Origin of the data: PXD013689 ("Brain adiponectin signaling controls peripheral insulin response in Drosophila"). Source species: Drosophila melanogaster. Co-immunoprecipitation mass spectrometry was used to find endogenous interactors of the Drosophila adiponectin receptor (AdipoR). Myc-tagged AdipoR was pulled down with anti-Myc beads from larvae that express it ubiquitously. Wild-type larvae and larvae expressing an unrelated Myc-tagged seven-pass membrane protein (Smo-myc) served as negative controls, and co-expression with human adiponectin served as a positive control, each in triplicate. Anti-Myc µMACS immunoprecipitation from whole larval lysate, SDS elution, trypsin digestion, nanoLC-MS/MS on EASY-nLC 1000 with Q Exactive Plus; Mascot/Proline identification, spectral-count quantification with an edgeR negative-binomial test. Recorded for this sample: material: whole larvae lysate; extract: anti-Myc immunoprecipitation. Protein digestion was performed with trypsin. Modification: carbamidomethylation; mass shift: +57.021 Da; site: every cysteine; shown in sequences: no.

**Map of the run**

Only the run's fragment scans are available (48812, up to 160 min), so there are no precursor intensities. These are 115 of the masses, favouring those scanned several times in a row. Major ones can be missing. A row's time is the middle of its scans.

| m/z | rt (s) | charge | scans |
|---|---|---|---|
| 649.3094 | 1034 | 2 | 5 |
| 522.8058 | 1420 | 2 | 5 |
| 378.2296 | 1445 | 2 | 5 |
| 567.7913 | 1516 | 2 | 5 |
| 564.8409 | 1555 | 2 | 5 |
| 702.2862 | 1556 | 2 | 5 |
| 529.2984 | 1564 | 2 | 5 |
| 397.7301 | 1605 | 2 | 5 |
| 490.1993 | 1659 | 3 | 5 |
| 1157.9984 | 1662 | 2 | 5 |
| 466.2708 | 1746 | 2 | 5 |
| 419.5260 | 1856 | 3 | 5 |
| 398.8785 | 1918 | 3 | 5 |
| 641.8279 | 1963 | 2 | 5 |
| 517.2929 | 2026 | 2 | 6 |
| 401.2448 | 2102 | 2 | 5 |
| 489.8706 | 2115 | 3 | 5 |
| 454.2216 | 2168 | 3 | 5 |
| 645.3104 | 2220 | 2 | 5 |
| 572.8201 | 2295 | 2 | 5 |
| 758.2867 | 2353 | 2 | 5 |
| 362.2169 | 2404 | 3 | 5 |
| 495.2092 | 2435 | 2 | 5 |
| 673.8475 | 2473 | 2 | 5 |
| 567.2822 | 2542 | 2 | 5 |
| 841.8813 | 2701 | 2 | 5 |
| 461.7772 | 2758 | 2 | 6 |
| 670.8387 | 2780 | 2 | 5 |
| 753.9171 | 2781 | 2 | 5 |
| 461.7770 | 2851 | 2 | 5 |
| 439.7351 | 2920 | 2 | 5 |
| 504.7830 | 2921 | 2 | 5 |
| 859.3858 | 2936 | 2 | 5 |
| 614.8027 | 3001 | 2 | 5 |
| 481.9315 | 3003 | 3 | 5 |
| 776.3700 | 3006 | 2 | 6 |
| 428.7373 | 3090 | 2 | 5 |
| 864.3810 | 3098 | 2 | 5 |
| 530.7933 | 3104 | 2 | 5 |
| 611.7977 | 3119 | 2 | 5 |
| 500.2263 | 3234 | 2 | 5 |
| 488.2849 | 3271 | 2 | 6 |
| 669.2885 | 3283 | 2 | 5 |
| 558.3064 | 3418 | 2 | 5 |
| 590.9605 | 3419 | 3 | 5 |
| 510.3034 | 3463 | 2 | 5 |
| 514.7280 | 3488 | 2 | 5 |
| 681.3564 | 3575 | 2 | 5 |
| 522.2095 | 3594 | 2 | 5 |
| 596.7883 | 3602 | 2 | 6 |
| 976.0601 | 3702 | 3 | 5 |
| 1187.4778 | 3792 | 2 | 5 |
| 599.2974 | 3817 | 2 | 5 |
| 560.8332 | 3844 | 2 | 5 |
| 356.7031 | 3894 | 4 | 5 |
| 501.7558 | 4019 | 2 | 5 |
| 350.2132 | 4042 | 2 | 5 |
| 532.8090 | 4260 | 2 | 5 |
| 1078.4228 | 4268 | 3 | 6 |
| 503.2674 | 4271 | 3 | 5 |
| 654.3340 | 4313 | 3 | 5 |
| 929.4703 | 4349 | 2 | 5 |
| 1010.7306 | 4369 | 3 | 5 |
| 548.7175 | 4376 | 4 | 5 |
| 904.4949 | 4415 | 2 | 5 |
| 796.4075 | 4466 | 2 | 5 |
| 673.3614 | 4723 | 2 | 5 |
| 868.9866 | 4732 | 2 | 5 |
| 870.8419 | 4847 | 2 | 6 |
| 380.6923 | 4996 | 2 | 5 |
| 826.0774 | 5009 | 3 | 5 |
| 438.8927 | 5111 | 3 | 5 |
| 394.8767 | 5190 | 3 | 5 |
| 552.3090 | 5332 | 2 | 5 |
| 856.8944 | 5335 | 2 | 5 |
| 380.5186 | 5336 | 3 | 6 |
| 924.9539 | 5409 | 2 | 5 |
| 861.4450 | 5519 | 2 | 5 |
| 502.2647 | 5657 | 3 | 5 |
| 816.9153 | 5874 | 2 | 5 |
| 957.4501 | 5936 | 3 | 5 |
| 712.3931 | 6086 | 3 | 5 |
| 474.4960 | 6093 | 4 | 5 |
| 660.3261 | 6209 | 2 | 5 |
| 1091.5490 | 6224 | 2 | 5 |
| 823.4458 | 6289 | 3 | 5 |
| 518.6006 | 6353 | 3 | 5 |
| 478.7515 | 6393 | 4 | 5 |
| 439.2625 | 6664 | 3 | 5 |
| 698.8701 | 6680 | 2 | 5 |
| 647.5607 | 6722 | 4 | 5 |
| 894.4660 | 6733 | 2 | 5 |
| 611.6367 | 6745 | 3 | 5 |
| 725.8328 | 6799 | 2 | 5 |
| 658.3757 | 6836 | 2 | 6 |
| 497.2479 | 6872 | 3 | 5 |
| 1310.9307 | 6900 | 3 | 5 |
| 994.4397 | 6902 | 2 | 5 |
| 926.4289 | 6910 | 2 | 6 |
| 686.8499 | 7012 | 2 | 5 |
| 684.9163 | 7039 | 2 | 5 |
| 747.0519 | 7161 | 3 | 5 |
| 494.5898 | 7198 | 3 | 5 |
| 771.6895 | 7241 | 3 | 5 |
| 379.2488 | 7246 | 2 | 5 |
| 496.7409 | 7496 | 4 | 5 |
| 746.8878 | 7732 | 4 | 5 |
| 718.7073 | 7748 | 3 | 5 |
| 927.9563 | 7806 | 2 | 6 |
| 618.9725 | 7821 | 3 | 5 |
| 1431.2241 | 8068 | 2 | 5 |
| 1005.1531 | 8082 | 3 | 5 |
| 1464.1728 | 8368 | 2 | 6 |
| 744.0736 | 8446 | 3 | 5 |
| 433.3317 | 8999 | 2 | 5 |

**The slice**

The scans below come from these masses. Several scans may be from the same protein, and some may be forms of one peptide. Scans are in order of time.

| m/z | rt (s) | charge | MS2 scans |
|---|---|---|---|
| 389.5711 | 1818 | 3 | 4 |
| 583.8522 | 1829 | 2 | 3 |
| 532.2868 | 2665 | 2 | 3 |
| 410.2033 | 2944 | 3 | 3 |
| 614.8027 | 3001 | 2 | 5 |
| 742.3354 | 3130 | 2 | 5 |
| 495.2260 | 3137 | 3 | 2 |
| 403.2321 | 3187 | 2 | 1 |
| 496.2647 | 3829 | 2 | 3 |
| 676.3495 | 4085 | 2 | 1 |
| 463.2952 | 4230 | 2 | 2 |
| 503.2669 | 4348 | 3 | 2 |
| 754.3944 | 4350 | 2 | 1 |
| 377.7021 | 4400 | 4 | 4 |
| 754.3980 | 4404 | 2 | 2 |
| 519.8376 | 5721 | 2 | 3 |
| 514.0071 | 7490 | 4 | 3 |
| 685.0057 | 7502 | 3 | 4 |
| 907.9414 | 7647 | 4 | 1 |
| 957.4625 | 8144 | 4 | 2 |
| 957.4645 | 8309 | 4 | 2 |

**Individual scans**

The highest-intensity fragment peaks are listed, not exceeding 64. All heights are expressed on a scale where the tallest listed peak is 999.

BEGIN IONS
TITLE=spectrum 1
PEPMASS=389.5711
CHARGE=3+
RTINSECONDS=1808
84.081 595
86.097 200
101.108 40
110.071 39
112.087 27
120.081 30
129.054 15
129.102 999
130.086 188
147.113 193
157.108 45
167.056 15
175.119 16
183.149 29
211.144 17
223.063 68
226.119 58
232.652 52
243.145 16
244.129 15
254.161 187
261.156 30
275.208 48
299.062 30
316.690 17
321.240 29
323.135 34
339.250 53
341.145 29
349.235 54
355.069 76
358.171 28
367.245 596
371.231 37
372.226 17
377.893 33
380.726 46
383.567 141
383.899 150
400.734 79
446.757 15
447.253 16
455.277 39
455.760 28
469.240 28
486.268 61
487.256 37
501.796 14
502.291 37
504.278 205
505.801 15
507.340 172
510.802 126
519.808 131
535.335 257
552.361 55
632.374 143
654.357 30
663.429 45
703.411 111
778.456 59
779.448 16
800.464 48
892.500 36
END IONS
Fragment annotation: 147.113 -> y1, 275.208 -> y2, 504.278 -> y4, 632.374 -> y5, 316.690 -> y5^2, 703.411 -> y6, 800.464 -> y7, 400.734 -> y7^2, 505.801 -> y9^2, 254.161 -> b2, 367.245 -> b3, 232.652 -> b4^2, 535.335 -> b5, 663.429 -> b6, 778.456 -> b7, 892.500 -> b8, 446.757 -> b8^2, 510.802 -> b9^2, 129.102 -> y1-H2O, 130.086 -> y1-NH3, 372.226 -> y3-NH3, 486.268 -> y4-H2O, 487.256 -> y4-NH3, 244.129 -> y4-NH3^2, 349.235 -> b3-H2O, 175.119 -> b3-H2O^2, 380.726 -> b7-H2O^2, 501.796 -> b9-H2O^2, 502.291 -> b9-NH3^2, 339.250 -> a3, 507.340 -> a5, 383.567 -> parent-H2O^3, 383.899 -> parent-NH3^3, 183.149 -> PL-CO internal, 211.144 -> PL internal, 243.145 -> NK internal, 358.171 -> KDN internal, 654.357 -> PAKDNK internal, 84.081 -> imm. K-NH3, 86.097 -> imm. L/I, 101.108 -> imm. K, 112.087 -> imm. R-NH3
What it could be:
* RPLPAKDNKK (99%)

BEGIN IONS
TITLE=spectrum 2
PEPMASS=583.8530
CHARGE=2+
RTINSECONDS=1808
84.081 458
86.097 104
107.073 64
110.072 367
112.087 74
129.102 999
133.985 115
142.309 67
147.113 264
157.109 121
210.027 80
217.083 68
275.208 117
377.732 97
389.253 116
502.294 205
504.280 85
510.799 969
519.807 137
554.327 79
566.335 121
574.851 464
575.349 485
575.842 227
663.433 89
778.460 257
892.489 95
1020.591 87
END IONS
The same neutral mass as scan 1, in a different charge state and at about the same time. The peaks in common include that scan's b6, b7, b8, b9^2, y1, y2 and y4.
Fragment annotation: 147.113 -> y1, 275.208 -> y2, 389.253 -> y3, 504.280 -> y4, 663.433 -> b6, 778.460 -> b7, 892.489 -> b8, 1020.591 -> b9, 510.799 -> b9^2, 129.102 -> y1-H2O, 502.294 -> b9-NH3^2, 574.851 -> parent-H2O^2, 575.349 -> parent-NH3^2, 84.081 -> imm. K-NH3, 86.097 -> imm. L/I, 112.087 -> imm. R-NH3
What it could be:
* RPLPAKDNKK (90%)

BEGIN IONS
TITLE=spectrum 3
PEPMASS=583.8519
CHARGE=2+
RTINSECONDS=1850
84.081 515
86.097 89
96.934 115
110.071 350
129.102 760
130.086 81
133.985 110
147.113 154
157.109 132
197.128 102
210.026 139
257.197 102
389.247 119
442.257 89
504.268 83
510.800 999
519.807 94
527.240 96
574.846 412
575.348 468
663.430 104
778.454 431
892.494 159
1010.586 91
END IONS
The same precursor as scan 2. Shared peaks include scan 2's b6, b7, b8, b9^2, y1, y3 and y4.
Fragment annotation: 147.113 -> y1, 389.247 -> y3, 504.268 -> y4, 1010.586 -> y9, 663.430 -> b6, 778.454 -> b7, 892.494 -> b8, 510.800 -> b9^2, 129.102 -> y1-H2O, 130.086 -> y1-NH3, 257.197 -> y2-H2O, 574.846 -> parent-H2O^2, 575.348 -> parent-NH3^2, 84.081 -> imm. K-NH3, 86.097 -> imm. L/I
What it could be:
* RPLPAKDNKK (98%)

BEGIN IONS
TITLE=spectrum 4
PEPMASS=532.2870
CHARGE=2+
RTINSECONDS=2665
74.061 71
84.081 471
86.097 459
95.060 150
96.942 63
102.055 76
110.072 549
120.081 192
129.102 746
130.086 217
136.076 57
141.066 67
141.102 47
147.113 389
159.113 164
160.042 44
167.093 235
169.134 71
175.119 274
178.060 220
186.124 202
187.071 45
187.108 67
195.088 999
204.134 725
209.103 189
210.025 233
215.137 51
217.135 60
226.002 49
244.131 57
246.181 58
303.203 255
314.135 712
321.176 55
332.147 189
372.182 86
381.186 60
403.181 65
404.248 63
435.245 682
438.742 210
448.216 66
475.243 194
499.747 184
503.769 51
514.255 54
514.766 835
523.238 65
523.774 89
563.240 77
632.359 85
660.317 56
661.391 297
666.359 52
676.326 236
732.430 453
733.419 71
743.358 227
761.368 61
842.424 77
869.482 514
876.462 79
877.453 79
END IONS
Fragment annotation: 147.113 -> y1, 204.134 -> y2, 303.203 -> y3, 404.248 -> y4, 661.391 -> y7, 732.430 -> y8, 869.482 -> y9, 435.245 -> y9^2, 503.769 -> y10^2, 195.088 -> b2, 332.147 -> b3, 403.181 -> b4, 660.317 -> b7, 761.368 -> b8, 381.186 -> b8^2, 129.102 -> y1-H2O, 130.086 -> y1-NH3, 186.124 -> y2-H2O, 187.108 -> y2-NH3, 314.135 -> b3-H2O, 743.358 -> b8-H2O, 372.182 -> b8-H2O^2, 842.424 -> b9-H2O, 167.093 -> a2, 523.774 -> parent-NH3^2, 209.103 -> HA internal, 215.137 -> LT internal, 74.061 -> imm. T, 84.081 -> imm. K-NH3, 86.097 -> imm. L/I, 110.072 -> imm. H
What it could be:
* GHHAGSLTVGK (99%)

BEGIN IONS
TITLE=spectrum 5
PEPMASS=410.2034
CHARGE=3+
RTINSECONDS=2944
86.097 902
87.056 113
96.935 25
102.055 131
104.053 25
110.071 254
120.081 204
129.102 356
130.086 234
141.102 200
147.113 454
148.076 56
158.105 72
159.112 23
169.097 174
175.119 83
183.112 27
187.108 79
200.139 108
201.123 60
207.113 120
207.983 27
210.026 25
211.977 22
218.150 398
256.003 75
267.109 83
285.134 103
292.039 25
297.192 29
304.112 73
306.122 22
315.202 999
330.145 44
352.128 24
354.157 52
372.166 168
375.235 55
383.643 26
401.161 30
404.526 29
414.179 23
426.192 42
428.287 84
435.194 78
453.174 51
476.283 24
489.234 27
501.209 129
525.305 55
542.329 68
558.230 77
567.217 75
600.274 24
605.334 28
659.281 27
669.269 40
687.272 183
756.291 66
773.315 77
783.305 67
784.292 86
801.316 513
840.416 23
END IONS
Fragment annotation: 147.113 -> y1, 218.150 -> y2, 315.202 -> y3, 158.105 -> y3^2, 428.287 -> y4, 542.329 -> y5, 372.166 -> b3, 501.209 -> b4, 558.230 -> b5, 687.272 -> b6, 801.316 -> b7, 401.161 -> b7^2, 129.102 -> y1-H2O, 130.086 -> y1-NH3, 200.139 -> y2-H2O, 201.123 -> y2-NH3, 297.192 -> y3-H2O, 525.305 -> y5-NH3, 840.416 -> y8-NH3, 489.234 -> y9-NH3^2, 354.157 -> b3-H2O, 783.305 -> b7-H2O, 784.292 -> b7-NH3, 207.113 -> a2, 659.281 -> a6, 404.526 -> parent-NH3^3, 141.102 -> PA-CO internal, 169.097 -> PA internal, 267.109 -> HE internal, 285.134 -> FH internal, 414.179 -> FHE internal, 453.174 -> HEGE internal, 86.097 -> imm. L/I, 87.056 -> imm. N, 102.055 -> imm. E, 110.071 -> imm. H, 120.081 -> imm. F
What it could be:
* SFHEGENLPAK (99%)

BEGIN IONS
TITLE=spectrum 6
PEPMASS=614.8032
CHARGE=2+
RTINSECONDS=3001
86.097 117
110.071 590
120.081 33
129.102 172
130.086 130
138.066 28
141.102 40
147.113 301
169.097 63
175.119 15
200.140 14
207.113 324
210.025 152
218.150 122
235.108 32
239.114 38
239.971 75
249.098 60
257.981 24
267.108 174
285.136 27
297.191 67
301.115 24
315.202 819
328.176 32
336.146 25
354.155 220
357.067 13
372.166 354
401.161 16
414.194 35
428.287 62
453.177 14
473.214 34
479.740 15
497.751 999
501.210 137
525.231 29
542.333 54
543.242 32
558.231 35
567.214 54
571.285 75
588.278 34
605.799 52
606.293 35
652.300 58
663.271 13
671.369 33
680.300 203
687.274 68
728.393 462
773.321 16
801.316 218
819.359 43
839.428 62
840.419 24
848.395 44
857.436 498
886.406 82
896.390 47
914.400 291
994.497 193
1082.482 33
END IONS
The same neutral mass as scan 5, at another charge. Recurring here: scan 5's b6, b7, b7^2, y1, y2, y3, y4 and y5.
Fragment annotation: 147.113 -> y1, 218.150 -> y2, 315.202 -> y3, 428.287 -> y4, 542.333 -> y5, 671.369 -> y6, 728.393 -> y7, 857.436 -> y8, 994.497 -> y9, 497.751 -> y9^2, 571.285 -> y10^2, 235.108 -> b2, 372.166 -> b3, 501.210 -> b4, 558.231 -> b5, 687.274 -> b6, 801.316 -> b7, 401.161 -> b7^2, 914.400 -> b8, 1082.482 -> b10, 129.102 -> y1-H2O, 130.086 -> y1-NH3, 200.140 -> y2-H2O, 297.191 -> y3-H2O, 839.428 -> y8-H2O, 354.155 -> b3-H2O, 896.390 -> b8-H2O, 207.113 -> a2, 473.214 -> a4, 773.321 -> a7, 886.406 -> a8, 605.799 -> parent-H2O^2, 606.293 -> parent-NH3^2, 141.102 -> PA-CO internal, 169.097 -> PA internal, 239.114 -> HE-CO internal, 249.098 -> HE-H2O internal, 267.108 -> HE internal, 285.136 -> FH internal, 301.115 -> GEN internal, 86.097 -> imm. L/I, 110.071 -> imm. H, 120.081 -> imm. F
What it could be:
* SFHEGENLPAK (99%)

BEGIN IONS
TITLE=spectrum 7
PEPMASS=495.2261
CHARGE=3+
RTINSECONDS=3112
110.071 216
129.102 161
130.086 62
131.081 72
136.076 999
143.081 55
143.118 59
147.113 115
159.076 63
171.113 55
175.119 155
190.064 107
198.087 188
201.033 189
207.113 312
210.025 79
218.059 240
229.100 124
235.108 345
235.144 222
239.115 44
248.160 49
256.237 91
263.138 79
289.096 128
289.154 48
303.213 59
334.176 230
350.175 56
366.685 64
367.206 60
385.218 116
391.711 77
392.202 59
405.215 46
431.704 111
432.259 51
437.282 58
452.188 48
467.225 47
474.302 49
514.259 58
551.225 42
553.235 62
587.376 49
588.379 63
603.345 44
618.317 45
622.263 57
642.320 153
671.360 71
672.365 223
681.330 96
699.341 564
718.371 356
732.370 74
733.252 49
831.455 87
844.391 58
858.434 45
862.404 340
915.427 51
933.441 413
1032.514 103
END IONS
Fragment annotation: 147.113 -> y1, 248.160 -> y2, 385.218 -> y3, 514.259 -> y4, 642.320 -> y6, 699.341 -> y7, 350.175 -> y7^2, 862.404 -> y8, 431.704 -> y8^2, 933.441 -> y9, 467.225 -> y9^2, 1032.514 -> y10, 218.059 -> b2, 289.096 -> b3, 551.225 -> b5, 622.263 -> b6, 129.102 -> y1-H2O, 130.086 -> y1-NH3, 367.206 -> y3-H2O, 681.330 -> y7-H2O, 844.391 -> y8-H2O, 915.427 -> y9-H2O, 190.064 -> a2, 143.118 -> VA-CO internal, 171.113 -> VA internal, 207.113 -> AY-CO internal, 235.108 -> AY internal, 235.144 -> YV-CO internal, 239.115 -> HT internal, 263.138 -> YV internal, 334.176 -> AYV internal, 405.215 -> AYVA internal, 110.071 -> imm. H, 136.076 -> imm. Y
What it could be:
* GCAYVAYGGAEHTK (99%)

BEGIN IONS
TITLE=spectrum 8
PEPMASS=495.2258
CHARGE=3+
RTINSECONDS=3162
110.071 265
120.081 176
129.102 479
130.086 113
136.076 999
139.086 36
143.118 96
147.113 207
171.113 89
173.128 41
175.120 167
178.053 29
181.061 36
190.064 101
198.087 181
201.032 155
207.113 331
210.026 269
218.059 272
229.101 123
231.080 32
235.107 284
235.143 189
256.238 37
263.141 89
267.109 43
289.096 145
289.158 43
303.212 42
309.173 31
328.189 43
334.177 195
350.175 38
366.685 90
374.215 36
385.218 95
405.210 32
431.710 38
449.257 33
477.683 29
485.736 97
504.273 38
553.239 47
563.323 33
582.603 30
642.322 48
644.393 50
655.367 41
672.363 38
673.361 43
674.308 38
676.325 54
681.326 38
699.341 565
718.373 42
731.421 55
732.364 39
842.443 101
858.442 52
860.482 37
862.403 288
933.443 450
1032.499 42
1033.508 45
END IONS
The same precursor as scan 7. Recurring here: scan 7's y3, y6, y7, y7^2, y8, y8^2, y9 and y10.
Fragment annotation: 147.113 -> y1, 385.218 -> y3, 642.322 -> y6, 699.341 -> y7, 350.175 -> y7^2, 862.403 -> y8, 431.710 -> y8^2, 933.443 -> y9, 1032.499 -> y10, 218.059 -> b2, 289.096 -> b3, 129.102 -> y1-H2O, 130.086 -> y1-NH3, 681.326 -> y7-H2O, 190.064 -> a2, 143.118 -> VA-CO internal, 171.113 -> VA internal, 207.113 -> AY-CO internal, 235.107 -> AY internal, 235.143 -> YV-CO internal, 263.141 -> YV internal, 267.109 -> EH internal, 334.177 -> AYV internal, 405.210 -> AYVA internal, 110.071 -> imm. H, 136.076 -> imm. Y, 1033.508 -> y10+i
What it could be:
* GCAYVAYGGAEHTK (99%)

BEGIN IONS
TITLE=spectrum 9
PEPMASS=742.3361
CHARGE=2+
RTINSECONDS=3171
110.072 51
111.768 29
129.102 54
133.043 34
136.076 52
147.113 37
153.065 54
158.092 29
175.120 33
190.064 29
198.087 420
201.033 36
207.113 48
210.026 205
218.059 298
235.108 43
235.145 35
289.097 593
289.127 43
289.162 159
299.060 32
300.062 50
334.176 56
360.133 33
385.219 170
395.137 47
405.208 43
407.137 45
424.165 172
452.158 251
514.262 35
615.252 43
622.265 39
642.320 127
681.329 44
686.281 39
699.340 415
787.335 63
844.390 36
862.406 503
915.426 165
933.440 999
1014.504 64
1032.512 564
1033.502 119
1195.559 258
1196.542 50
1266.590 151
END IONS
The same neutral mass as scan 7, in a different charge state. The peaks in common include scan 7's y1, y3, y4, y6, y7, y8, y9 and y10.
Fragment annotation: 147.113 -> y1, 385.219 -> y3, 514.262 -> y4, 642.320 -> y6, 699.340 -> y7, 862.406 -> y8, 933.440 -> y9, 1032.512 -> y10, 218.059 -> b2, 289.097 -> b3, 452.158 -> b4, 622.265 -> b6, 129.102 -> y1-H2O, 681.329 -> y7-H2O, 844.390 -> y8-H2O, 915.426 -> y9-H2O, 1014.504 -> y10-H2O, 190.064 -> a2, 424.165 -> a4, 207.113 -> AY-CO internal, 235.108 -> AY internal, 334.176 -> AYV internal, 395.137 -> CAY internal, 110.072 -> imm. H, 133.043 -> imm. C(cam), 136.076 -> imm. Y
What it could be:
* GCAYVAYGGAEHTK (99%)

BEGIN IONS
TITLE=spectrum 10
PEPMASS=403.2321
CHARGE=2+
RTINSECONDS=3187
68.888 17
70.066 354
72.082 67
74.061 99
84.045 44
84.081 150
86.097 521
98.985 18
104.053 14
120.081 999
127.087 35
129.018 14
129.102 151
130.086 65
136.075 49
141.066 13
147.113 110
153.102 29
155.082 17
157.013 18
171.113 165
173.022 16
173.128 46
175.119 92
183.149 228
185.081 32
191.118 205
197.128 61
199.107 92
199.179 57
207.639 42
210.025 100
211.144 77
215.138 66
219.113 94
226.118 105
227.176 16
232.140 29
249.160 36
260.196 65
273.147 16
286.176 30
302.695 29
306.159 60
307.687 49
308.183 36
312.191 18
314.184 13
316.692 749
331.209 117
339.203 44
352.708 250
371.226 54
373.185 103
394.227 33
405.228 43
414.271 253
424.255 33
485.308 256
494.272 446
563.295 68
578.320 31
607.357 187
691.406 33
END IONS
Fragment annotation: 175.119 -> y1, 232.140 -> y2, 331.209 -> y3, 494.272 -> y4, 607.357 -> y5, 352.708 -> y6^2, 199.107 -> b2, 312.191 -> b3, 314.184 -> y3-NH3, 74.061 -> a1, 171.113 -> a2, 394.227 -> parent-H2O^2, 70.066 -> imm. P, 72.082 -> imm. V, 86.097 -> imm. L/I, 136.075 -> imm. Y
What it could be:
* TPIYVGR (99%)

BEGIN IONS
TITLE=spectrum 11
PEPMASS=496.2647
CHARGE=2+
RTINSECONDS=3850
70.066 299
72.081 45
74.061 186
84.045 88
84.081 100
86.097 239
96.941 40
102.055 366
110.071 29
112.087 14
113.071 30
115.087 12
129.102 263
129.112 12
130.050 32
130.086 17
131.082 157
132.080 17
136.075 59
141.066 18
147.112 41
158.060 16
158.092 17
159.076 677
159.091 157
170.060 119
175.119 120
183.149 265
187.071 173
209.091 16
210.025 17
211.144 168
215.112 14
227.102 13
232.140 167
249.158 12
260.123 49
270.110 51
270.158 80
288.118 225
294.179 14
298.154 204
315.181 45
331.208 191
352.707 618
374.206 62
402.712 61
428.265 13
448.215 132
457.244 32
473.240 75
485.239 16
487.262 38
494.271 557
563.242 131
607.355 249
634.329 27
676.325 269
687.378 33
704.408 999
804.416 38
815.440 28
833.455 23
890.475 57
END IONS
Fragment annotation: 175.119 -> y1, 232.140 -> y2, 331.208 -> y3, 494.271 -> y4, 607.355 -> y5, 704.408 -> y6, 352.707 -> y6^2, 833.455 -> y7, 890.475 -> y8, 159.076 -> b2, 288.118 -> b3, 158.092 -> y1-NH3, 215.112 -> y2-NH3, 687.378 -> y6-NH3, 815.440 -> y7-H2O, 141.066 -> b2-H2O, 270.110 -> b3-H2O, 74.061 -> a1, 131.082 -> a2, 260.123 -> a3, 487.262 -> parent-H2O^2, 183.149 -> PL-CO internal, 187.071 -> GE internal, 209.091 -> EP-H2O internal, 211.144 -> PL internal, 227.102 -> EP internal, 374.206 -> PLY internal, 70.066 -> imm. P, 72.081 -> imm. V, 84.045 -> imm. E-H2O, 86.097 -> imm. L/I, 102.055 -> imm. E, 112.087 -> imm. R-NH3, 129.112 -> imm. R, 136.075 -> imm. Y
What it could be:
* TGEPLYVGR (99%)
Likely interfering peptide: WKIDGSER, 2+, precursor 495.75. Ions: 315.181 -> b2, 428.265 -> b3, 448.215 -> y4, 563.242 -> y5, 676.325 -> y6, 804.416 -> y7

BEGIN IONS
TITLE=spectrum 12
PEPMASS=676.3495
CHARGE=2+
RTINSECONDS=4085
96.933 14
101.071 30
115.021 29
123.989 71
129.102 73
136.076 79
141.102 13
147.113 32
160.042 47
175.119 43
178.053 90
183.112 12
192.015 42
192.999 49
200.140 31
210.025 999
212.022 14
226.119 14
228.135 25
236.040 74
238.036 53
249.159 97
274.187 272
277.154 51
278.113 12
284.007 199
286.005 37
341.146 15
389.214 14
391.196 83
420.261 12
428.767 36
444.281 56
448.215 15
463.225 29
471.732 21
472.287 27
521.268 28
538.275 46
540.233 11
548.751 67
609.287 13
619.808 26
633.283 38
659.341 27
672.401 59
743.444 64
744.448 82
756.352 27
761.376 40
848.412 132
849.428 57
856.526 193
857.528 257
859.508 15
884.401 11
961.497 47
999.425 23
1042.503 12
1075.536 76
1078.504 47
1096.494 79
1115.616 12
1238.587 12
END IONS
Fragment annotation: 175.119 -> y1, 274.187 -> y2, 389.214 -> y3, 633.283 -> y5, 761.376 -> y6, 848.412 -> y7, 961.497 -> y8, 1075.536 -> y9, 538.275 -> y9^2, 1238.587 -> y10, 619.808 -> y10^2, 277.154 -> b2, 391.196 -> b3, 1078.504 -> b9, 249.159 -> a2, 136.076 -> imm. Y
What it could be:
* LYNLSKEDDVR (99%)

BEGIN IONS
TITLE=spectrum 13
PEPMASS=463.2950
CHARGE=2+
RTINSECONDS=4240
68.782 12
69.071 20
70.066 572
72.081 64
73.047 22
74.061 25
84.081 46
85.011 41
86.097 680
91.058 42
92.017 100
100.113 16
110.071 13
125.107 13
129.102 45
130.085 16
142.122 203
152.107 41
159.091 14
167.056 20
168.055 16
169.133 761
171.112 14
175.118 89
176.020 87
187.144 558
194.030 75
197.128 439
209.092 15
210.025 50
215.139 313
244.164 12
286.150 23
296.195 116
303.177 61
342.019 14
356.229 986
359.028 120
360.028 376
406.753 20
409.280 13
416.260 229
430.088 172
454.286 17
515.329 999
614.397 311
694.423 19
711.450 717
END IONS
Fragment annotation: 175.118 -> y1, 303.177 -> y2, 416.260 -> y3, 515.329 -> y4, 614.397 -> y5, 711.450 -> y6, 356.229 -> y6^2, 406.753 -> y7^2, 215.139 -> b2, 286.150 -> y2-NH3, 694.423 -> y6-NH3, 197.128 -> b2-H2O, 187.144 -> a2, 454.286 -> parent-H2O^2, 296.195 -> PVV internal, 409.280 -> PVVL internal, 70.066 -> imm. P, 72.081 -> imm. V, 74.061 -> imm. T, 86.097 -> imm. L/I
What it could be:
* ITPVVLQR (99%)

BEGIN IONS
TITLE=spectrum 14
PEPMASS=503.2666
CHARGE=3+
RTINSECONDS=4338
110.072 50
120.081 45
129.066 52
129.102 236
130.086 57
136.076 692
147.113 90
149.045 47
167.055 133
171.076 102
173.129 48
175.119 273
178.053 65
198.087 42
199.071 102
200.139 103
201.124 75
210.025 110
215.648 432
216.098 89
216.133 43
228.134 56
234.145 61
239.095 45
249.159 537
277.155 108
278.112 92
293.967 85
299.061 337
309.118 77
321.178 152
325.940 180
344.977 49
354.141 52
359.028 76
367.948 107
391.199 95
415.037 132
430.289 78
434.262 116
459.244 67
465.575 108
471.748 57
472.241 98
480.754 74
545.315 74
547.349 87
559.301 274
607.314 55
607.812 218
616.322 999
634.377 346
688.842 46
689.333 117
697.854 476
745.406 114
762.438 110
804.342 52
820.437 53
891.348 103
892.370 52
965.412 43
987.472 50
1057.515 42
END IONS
Relative to scan 12, this peptide measures about 156.09 Da heavier. Recurring here: that scan's b2, b3 and y1. Shifted by that mass, divided by the ion's charge: that scan's y2 to 430.289 (y3 here), y3 to 545.315 (y4 here), y9^2 to 616.322 (y10^2 here), y10^2 to 697.854 (y11^2 here).
Fragment annotation: 175.119 -> y1, 430.289 -> y3, 215.648 -> y3^2, 545.315 -> y4, 459.244 -> y7^2, 559.301 -> y9^2, 616.322 -> y10^2, 697.854 -> y11^2, 465.575 -> y11^3, 277.155 -> b2, 391.199 -> b3, 607.314 -> y10-H2O^2, 607.812 -> y10-NH3^2, 249.159 -> a2, 173.129 -> LS-CO internal, 200.139 -> NL-CO internal, 201.124 -> LS internal, 216.133 -> SK internal, 228.134 -> NL internal, 278.112 -> YN internal, 136.076 -> imm. Y
What it could be:
* LYNLSKEDDVRR (99%)

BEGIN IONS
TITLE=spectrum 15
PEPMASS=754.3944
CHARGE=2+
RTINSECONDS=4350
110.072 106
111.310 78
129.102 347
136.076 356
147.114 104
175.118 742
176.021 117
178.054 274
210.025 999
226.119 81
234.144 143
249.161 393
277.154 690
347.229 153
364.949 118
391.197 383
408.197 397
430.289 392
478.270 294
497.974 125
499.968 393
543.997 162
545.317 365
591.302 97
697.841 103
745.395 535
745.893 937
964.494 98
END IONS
Same neutral mass as scan 14, in a different charge state and at about the same time. Recurring here: scan 14's b2, b3, y1, y3 and y4.
Fragment annotation: 175.118 -> y1, 430.289 -> y3, 545.317 -> y4, 277.154 -> b2, 391.197 -> b3, 249.161 -> a2, 745.395 -> parent-H2O^2, 136.076 -> imm. Y, 745.893 -> parent-H2O^2+i
What it could be:
* LYNLSKEDDVRR (99%)

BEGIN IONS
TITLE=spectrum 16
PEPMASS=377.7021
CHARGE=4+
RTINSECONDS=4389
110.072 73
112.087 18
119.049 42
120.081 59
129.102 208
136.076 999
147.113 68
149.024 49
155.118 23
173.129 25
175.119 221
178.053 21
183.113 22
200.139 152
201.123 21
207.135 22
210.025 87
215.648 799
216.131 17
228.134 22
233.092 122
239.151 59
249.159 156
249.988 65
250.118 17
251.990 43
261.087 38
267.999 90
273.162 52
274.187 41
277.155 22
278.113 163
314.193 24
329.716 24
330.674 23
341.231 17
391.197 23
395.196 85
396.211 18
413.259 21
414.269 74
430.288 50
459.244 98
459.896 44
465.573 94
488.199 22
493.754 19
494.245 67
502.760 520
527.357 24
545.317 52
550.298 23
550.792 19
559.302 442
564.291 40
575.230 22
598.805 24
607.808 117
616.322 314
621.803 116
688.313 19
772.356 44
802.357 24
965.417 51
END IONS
Same neutral mass as scan 14, in a different charge state. Shared peaks include scan 14's y1, y3, y3^2, y4, y7^2, y9^2, y10^2 and y11^3.
Fragment annotation: 175.119 -> y1, 430.288 -> y3, 215.648 -> y3^2, 545.317 -> y4, 273.162 -> y4^2, 330.674 -> y5^2, 395.196 -> y6^2, 459.244 -> y7^2, 502.760 -> y8^2, 559.302 -> y9^2, 616.322 -> y10^2, 465.573 -> y11^3, 277.155 -> b2, 391.197 -> b3, 314.193 -> y2-NH3, 413.259 -> y3-NH3, 207.135 -> y3-NH3^2, 772.356 -> y6-NH3, 493.754 -> y8-H2O^2, 494.245 -> y8-NH3^2, 550.298 -> y9-H2O^2, 550.792 -> y9-NH3^2, 607.808 -> y10-NH3^2, 249.159 -> a2, 173.129 -> LS-CO internal, 183.113 -> LS-H2O internal, 200.139 -> NL-CO internal, 201.123 -> LS internal, 228.134 -> NL internal, 250.118 -> YN-CO internal, 278.113 -> YN internal, 488.199 -> KEDD internal, 112.087 -> imm. R-NH3, 136.076 -> imm. Y
What it could be:
* LYNLSKEDDVRR (99%)

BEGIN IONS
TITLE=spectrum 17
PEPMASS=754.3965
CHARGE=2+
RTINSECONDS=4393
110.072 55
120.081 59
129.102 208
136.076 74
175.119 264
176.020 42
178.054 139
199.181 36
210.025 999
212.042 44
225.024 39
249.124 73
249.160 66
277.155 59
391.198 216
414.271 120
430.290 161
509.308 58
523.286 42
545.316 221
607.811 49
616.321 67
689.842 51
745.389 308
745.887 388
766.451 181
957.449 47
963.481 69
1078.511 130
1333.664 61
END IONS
Same neutral mass as scan 14, in a different charge state. The peaks in common include that scan's b2, b3, y1, y3, y4 and y10^2.
Fragment annotation: 175.119 -> y1, 430.290 -> y3, 545.316 -> y4, 616.321 -> y10^2, 277.155 -> b2, 391.198 -> b3, 963.481 -> b8, 1078.511 -> b9, 1333.664 -> b11, 607.811 -> y10-NH3^2, 249.160 -> a2, 745.389 -> parent-H2O^2, 745.887 -> parent-NH3^2, 136.076 -> imm. Y
What it could be:
* LYNLSKEDDVRR (90%)

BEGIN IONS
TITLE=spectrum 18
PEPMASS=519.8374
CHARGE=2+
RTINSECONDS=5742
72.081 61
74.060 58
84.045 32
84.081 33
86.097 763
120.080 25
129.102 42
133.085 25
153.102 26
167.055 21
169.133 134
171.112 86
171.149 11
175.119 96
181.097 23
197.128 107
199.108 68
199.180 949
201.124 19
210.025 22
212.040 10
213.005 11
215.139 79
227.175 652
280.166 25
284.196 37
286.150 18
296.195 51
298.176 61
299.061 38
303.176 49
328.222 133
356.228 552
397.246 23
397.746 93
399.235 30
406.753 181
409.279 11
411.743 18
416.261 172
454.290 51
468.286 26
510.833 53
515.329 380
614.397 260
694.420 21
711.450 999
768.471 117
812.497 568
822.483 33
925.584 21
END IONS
Against scan 13, this peptide measures about 113.08 Da heavier. Shared peaks include scan 13's y1, y2, y3, y4, y5, y6, y6^2 and y7^2. Shifted by that mass: that scan's b2 to 328.222 (b3 here).
Fragment annotation: 175.119 -> y1, 303.176 -> y2, 416.261 -> y3, 515.329 -> y4, 614.397 -> y5, 711.450 -> y6, 356.228 -> y6^2, 812.497 -> y7, 406.753 -> y7^2, 925.584 -> y8, 227.175 -> b2, 328.222 -> b3, 286.150 -> y2-NH3, 399.235 -> y3-NH3, 694.420 -> y6-NH3, 397.746 -> y7-H2O^2, 454.290 -> y8-H2O^2, 199.180 -> a2, 510.833 -> parent-H2O^2, 169.133 -> PV-CO internal, 171.112 -> TP-CO internal, 181.097 -> TP-H2O internal, 197.128 -> PV internal, 199.108 -> TP internal, 215.139 -> IT internal, 280.166 -> TPV-H2O internal, 296.195 -> PVV internal, 298.176 -> TPV internal, 397.246 -> TPVV internal, 409.279 -> PVVL internal, 72.081 -> imm. V, 74.060 -> imm. T, 84.045 -> imm. Q-NH3, 86.097 -> imm. L/I
What it could be:
* LITPVVLQR (99%)

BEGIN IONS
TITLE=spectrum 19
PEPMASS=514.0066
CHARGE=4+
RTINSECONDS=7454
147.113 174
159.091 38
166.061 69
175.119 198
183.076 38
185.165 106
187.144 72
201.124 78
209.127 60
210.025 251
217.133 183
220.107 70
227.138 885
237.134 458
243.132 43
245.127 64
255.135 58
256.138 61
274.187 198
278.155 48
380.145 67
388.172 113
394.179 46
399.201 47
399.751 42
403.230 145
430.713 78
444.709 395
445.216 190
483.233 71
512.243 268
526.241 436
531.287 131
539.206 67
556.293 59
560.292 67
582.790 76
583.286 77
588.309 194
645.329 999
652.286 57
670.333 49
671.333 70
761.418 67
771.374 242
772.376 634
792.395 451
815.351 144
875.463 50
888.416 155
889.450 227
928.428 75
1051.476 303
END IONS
Fragment annotation: 175.119 -> y1, 274.187 -> y2, 403.230 -> y3, 531.287 -> y4, 588.309 -> y5, 645.329 -> y6, 792.395 -> y7, 889.450 -> y8, 430.713 -> y15^4, 237.134 -> b2, 388.172 -> b7^2, 888.416 -> b8, 444.709 -> b8^2, 1051.476 -> b9, 526.241 -> b9^2, 582.790 -> b10^2, 217.133 -> PF-CO internal, 245.127 -> PF internal, 539.206 -> PSHGC internal, 652.286 -> PSHGCL internal
What it could be:
* VHPSHGCLYIPFGGQEVR (99%)

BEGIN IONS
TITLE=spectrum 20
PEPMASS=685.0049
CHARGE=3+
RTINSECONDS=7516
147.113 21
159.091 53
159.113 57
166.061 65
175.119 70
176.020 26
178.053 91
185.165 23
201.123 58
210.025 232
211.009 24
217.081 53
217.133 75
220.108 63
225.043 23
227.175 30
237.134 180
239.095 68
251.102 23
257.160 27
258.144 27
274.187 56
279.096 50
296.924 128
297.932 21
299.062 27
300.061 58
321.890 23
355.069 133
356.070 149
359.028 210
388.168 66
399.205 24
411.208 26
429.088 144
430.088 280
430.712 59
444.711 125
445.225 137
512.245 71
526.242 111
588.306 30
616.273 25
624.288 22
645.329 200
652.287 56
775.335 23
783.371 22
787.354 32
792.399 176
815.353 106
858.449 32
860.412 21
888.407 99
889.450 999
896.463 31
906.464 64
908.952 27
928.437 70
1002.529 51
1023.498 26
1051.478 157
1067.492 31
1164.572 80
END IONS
The same neutral mass as scan 19, in a different charge state. The peaks in common include scan 19's b9, b9^2, y1, y2, y5, y6, y7 and y8.
Fragment annotation: 175.119 -> y1, 274.187 -> y2, 588.306 -> y5, 645.329 -> y6, 792.399 -> y7, 889.450 -> y8, 445.225 -> y8^2, 1002.529 -> y9, 860.412 -> y15^2, 908.952 -> y16^2, 237.134 -> b2, 775.335 -> b7, 388.168 -> b7^2, 888.407 -> b8, 444.711 -> b8^2, 1051.478 -> b9, 526.242 -> b9^2, 1164.572 -> b10, 257.160 -> y2-NH3, 616.273 -> PFGGQE internal, 652.287 -> PSHGCL internal
What it could be:
* VHPSHGCLYIPFGGQEVR (99%)

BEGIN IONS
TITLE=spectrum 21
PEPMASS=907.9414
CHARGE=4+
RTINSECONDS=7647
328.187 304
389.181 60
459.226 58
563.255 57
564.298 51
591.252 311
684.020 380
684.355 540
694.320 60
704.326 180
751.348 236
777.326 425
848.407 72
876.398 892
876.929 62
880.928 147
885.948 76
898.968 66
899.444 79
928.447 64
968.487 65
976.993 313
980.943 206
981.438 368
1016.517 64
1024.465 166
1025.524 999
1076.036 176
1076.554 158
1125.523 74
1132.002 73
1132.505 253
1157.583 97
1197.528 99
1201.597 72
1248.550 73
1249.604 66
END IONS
Fragment annotation: 976.993 -> y19^2, 1025.524 -> y20^2, 684.020 -> y20^3, 1076.036 -> y21^2, 1157.583 -> y22^2, 1249.604 -> y24^2, 591.252 -> b5, 777.326 -> b6, 876.398 -> b7, 968.487 -> y19-NH3^2, 1016.517 -> y20-H2O^2, 563.255 -> a5, 848.407 -> a7, 459.226 -> YTPP internal, 684.355 -> y20^3+i
What it could be:
* Q[Ammonia-loss]QHDVWVPASPSYTPPGAVIAGHDSDRTPIYAGR (20%)
* QQ[Ammonia-loss]HDVWVPASPSYTPPGAVIAGHDSDRTPIYAGR (20%)

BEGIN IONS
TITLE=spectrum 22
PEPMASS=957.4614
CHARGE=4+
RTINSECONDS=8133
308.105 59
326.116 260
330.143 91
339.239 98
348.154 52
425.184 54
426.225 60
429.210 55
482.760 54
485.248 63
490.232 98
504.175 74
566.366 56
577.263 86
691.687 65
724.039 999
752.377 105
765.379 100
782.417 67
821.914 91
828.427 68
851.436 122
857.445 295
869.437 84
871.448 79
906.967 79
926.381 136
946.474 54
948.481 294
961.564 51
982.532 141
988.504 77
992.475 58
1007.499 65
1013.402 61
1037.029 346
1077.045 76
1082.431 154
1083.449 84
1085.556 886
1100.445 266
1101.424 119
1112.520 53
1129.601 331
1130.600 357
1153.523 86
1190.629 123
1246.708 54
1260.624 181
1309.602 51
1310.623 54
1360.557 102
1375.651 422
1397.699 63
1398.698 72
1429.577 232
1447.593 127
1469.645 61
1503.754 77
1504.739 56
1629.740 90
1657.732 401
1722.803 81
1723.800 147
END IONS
Fragment annotation: 961.564 -> y8, 765.379 -> y14^2, 821.914 -> y15^2, 871.448 -> y16^2, 906.967 -> y17^2, 988.504 -> y18^2, 1037.029 -> y19^2, 691.687 -> y19^3, 1085.556 -> y20^2, 724.039 -> y20^3, 1190.629 -> y22^2, 504.175 -> b4, 926.381 -> b7, 1013.402 -> b8, 1100.445 -> b9, 1360.557 -> b11, 1447.593 -> b12, 1657.732 -> b14, 1260.624 -> y11-H2O, 1397.699 -> y12-H2O, 1077.045 -> y20-NH3^2, 1082.431 -> b9-H2O, 1429.577 -> b12-H2O, 1629.740 -> a14, 330.143 -> SPY-H2O internal, 348.154 -> SPY internal, 429.210 -> PPYA internal, 1398.698 -> y12-H2O+i
What it could be:
* [Acetyl]-MDNTWVHSSPYSPLPPYAVIGGHDSDRTPIYVGR (90%)

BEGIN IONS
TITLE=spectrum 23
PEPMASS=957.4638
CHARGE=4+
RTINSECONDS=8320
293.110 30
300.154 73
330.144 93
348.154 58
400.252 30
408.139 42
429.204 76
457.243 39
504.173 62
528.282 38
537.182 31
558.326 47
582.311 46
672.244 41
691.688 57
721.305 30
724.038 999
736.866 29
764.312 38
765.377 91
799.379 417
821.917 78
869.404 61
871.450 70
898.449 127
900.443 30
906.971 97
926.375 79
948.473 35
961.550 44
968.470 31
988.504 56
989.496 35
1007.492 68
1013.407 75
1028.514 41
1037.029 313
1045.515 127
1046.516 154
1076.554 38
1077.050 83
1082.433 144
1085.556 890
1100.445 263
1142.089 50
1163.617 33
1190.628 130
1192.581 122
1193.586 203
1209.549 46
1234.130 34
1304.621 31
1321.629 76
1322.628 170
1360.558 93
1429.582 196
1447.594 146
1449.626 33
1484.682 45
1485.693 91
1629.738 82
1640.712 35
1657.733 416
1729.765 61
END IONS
Same precursor as scan 22, but 3 min later. Shared peaks include scan 22's y16^2, y17^2, y18^2, y19^2, y19^3, y20^2, y20^3 and y22^2.
Fragment annotation: 961.550 -> y8, 1163.617 -> y10, 582.311 -> y10^2, 736.866 -> y13^2, 765.377 -> y14^2, 821.917 -> y15^2, 871.450 -> y16^2, 906.971 -> y17^2, 988.504 -> y18^2, 1037.029 -> y19^2, 691.688 -> y19^3, 1085.556 -> y20^2, 724.038 -> y20^3, 1142.089 -> y21^2, 1190.628 -> y22^2, 1234.130 -> y23^2, 504.173 -> b4, 926.375 -> b7, 1013.407 -> b8, 1100.445 -> b9, 1360.558 -> b11, 1447.594 -> b12, 1657.733 -> b14, 898.449 -> y17-NH3^2, 1028.514 -> y19-NH3^2, 1076.554 -> y20-H2O^2, 1077.050 -> y20-NH3^2, 672.244 -> b5-H2O, 1082.433 -> b9-H2O, 1429.582 -> b12-H2O, 764.312 -> b13-NH3^2, 1640.712 -> b14-NH3, 1629.738 -> a14, 330.144 -> SPY-H2O internal, 348.154 -> SPY internal, 528.282 -> PPYAV internal
What it could be:
* [Acetyl]-MDNTWVHSSPYSPLPPYAVIGGHDSDRTPIYVGR (99%)

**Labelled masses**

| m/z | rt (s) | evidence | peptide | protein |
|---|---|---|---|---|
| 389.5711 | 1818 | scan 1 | RPLPAKDNKK | RpS6 |
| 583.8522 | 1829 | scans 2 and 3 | RPLPAKDNKK | RpS6 |
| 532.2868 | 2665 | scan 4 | GHHAGSLTVGK | RE21371p (Q8SZ28) |
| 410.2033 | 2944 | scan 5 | SFHEGENLPAK | RE21371p (Q8SZ28) |
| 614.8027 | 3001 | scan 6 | SFHEGENLPAK | RE21371p (Q8SZ28) |
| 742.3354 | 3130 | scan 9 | GCAYVAYGGAEHTK | RE21371p (Q8SZ28) |
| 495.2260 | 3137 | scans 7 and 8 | GCAYVAYGGAEHTK | RE21371p (Q8SZ28) |
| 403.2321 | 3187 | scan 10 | TPIYVGR | RE21371p (Q8SZ28) |
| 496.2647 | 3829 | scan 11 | TGEPLYVGR | RE21371p (Q8SZ28) |
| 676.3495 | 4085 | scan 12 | LYNLSKEDDVR | RpS6 |
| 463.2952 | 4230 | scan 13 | ITPVVLQR | RpS6 |
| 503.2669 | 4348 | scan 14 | LYNLSKEDDVRR | RpS6 |
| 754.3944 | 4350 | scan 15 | LYNLSKEDDVRR | RpS6 |
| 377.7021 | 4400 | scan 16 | LYNLSKEDDVRR | RpS6 |
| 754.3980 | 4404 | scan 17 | LYNLSKEDDVRR | RpS6 |
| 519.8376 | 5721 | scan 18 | LITPVVLQR | RpS6 |
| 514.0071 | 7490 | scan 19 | VHPSHGCLYIPFGGQEVR | RE21371p (Q8SZ28) |
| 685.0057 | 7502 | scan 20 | VHPSHGCLYIPFGGQEVR | RE21371p (Q8SZ28) |
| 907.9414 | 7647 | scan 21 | Q[Ammonia-loss]QHDVWVPASPSYTPPGAVIAGHDSDRTPIYAGR (only a guess) | RE21371p (Q8SZ28), if the peptide is right |
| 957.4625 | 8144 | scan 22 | [Acetyl]-MDNTWVHSSPYSPLPPYAVIGGHDSDRTPIYVGR | RE21371p (Q8SZ28) |
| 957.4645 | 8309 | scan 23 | [Acetyl]-MDNTWVHSSPYSPLPPYAVIGGHDSDRTPIYVGR | RE21371p (Q8SZ28) |

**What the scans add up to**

- Scans 1, 2, 3, 12, 13, 14, 15, 16, 17 and 18: 5 peptides of Small ribosomal subunit protein eS6 (RpS6, P29327). These scans cover residues 144-155, 160-169 and 180-188 of its 248 residues.
- Scans 4, 5, 6, 7, 8, 9, 10, 11, 19, 20, 22 and 23: 7 peptides of RE21371p (CG3884, Q8SZ28). These scans cover residues 1-45, 51-64 and 97-134 of its 286 residues. Scan 21 may belong here too.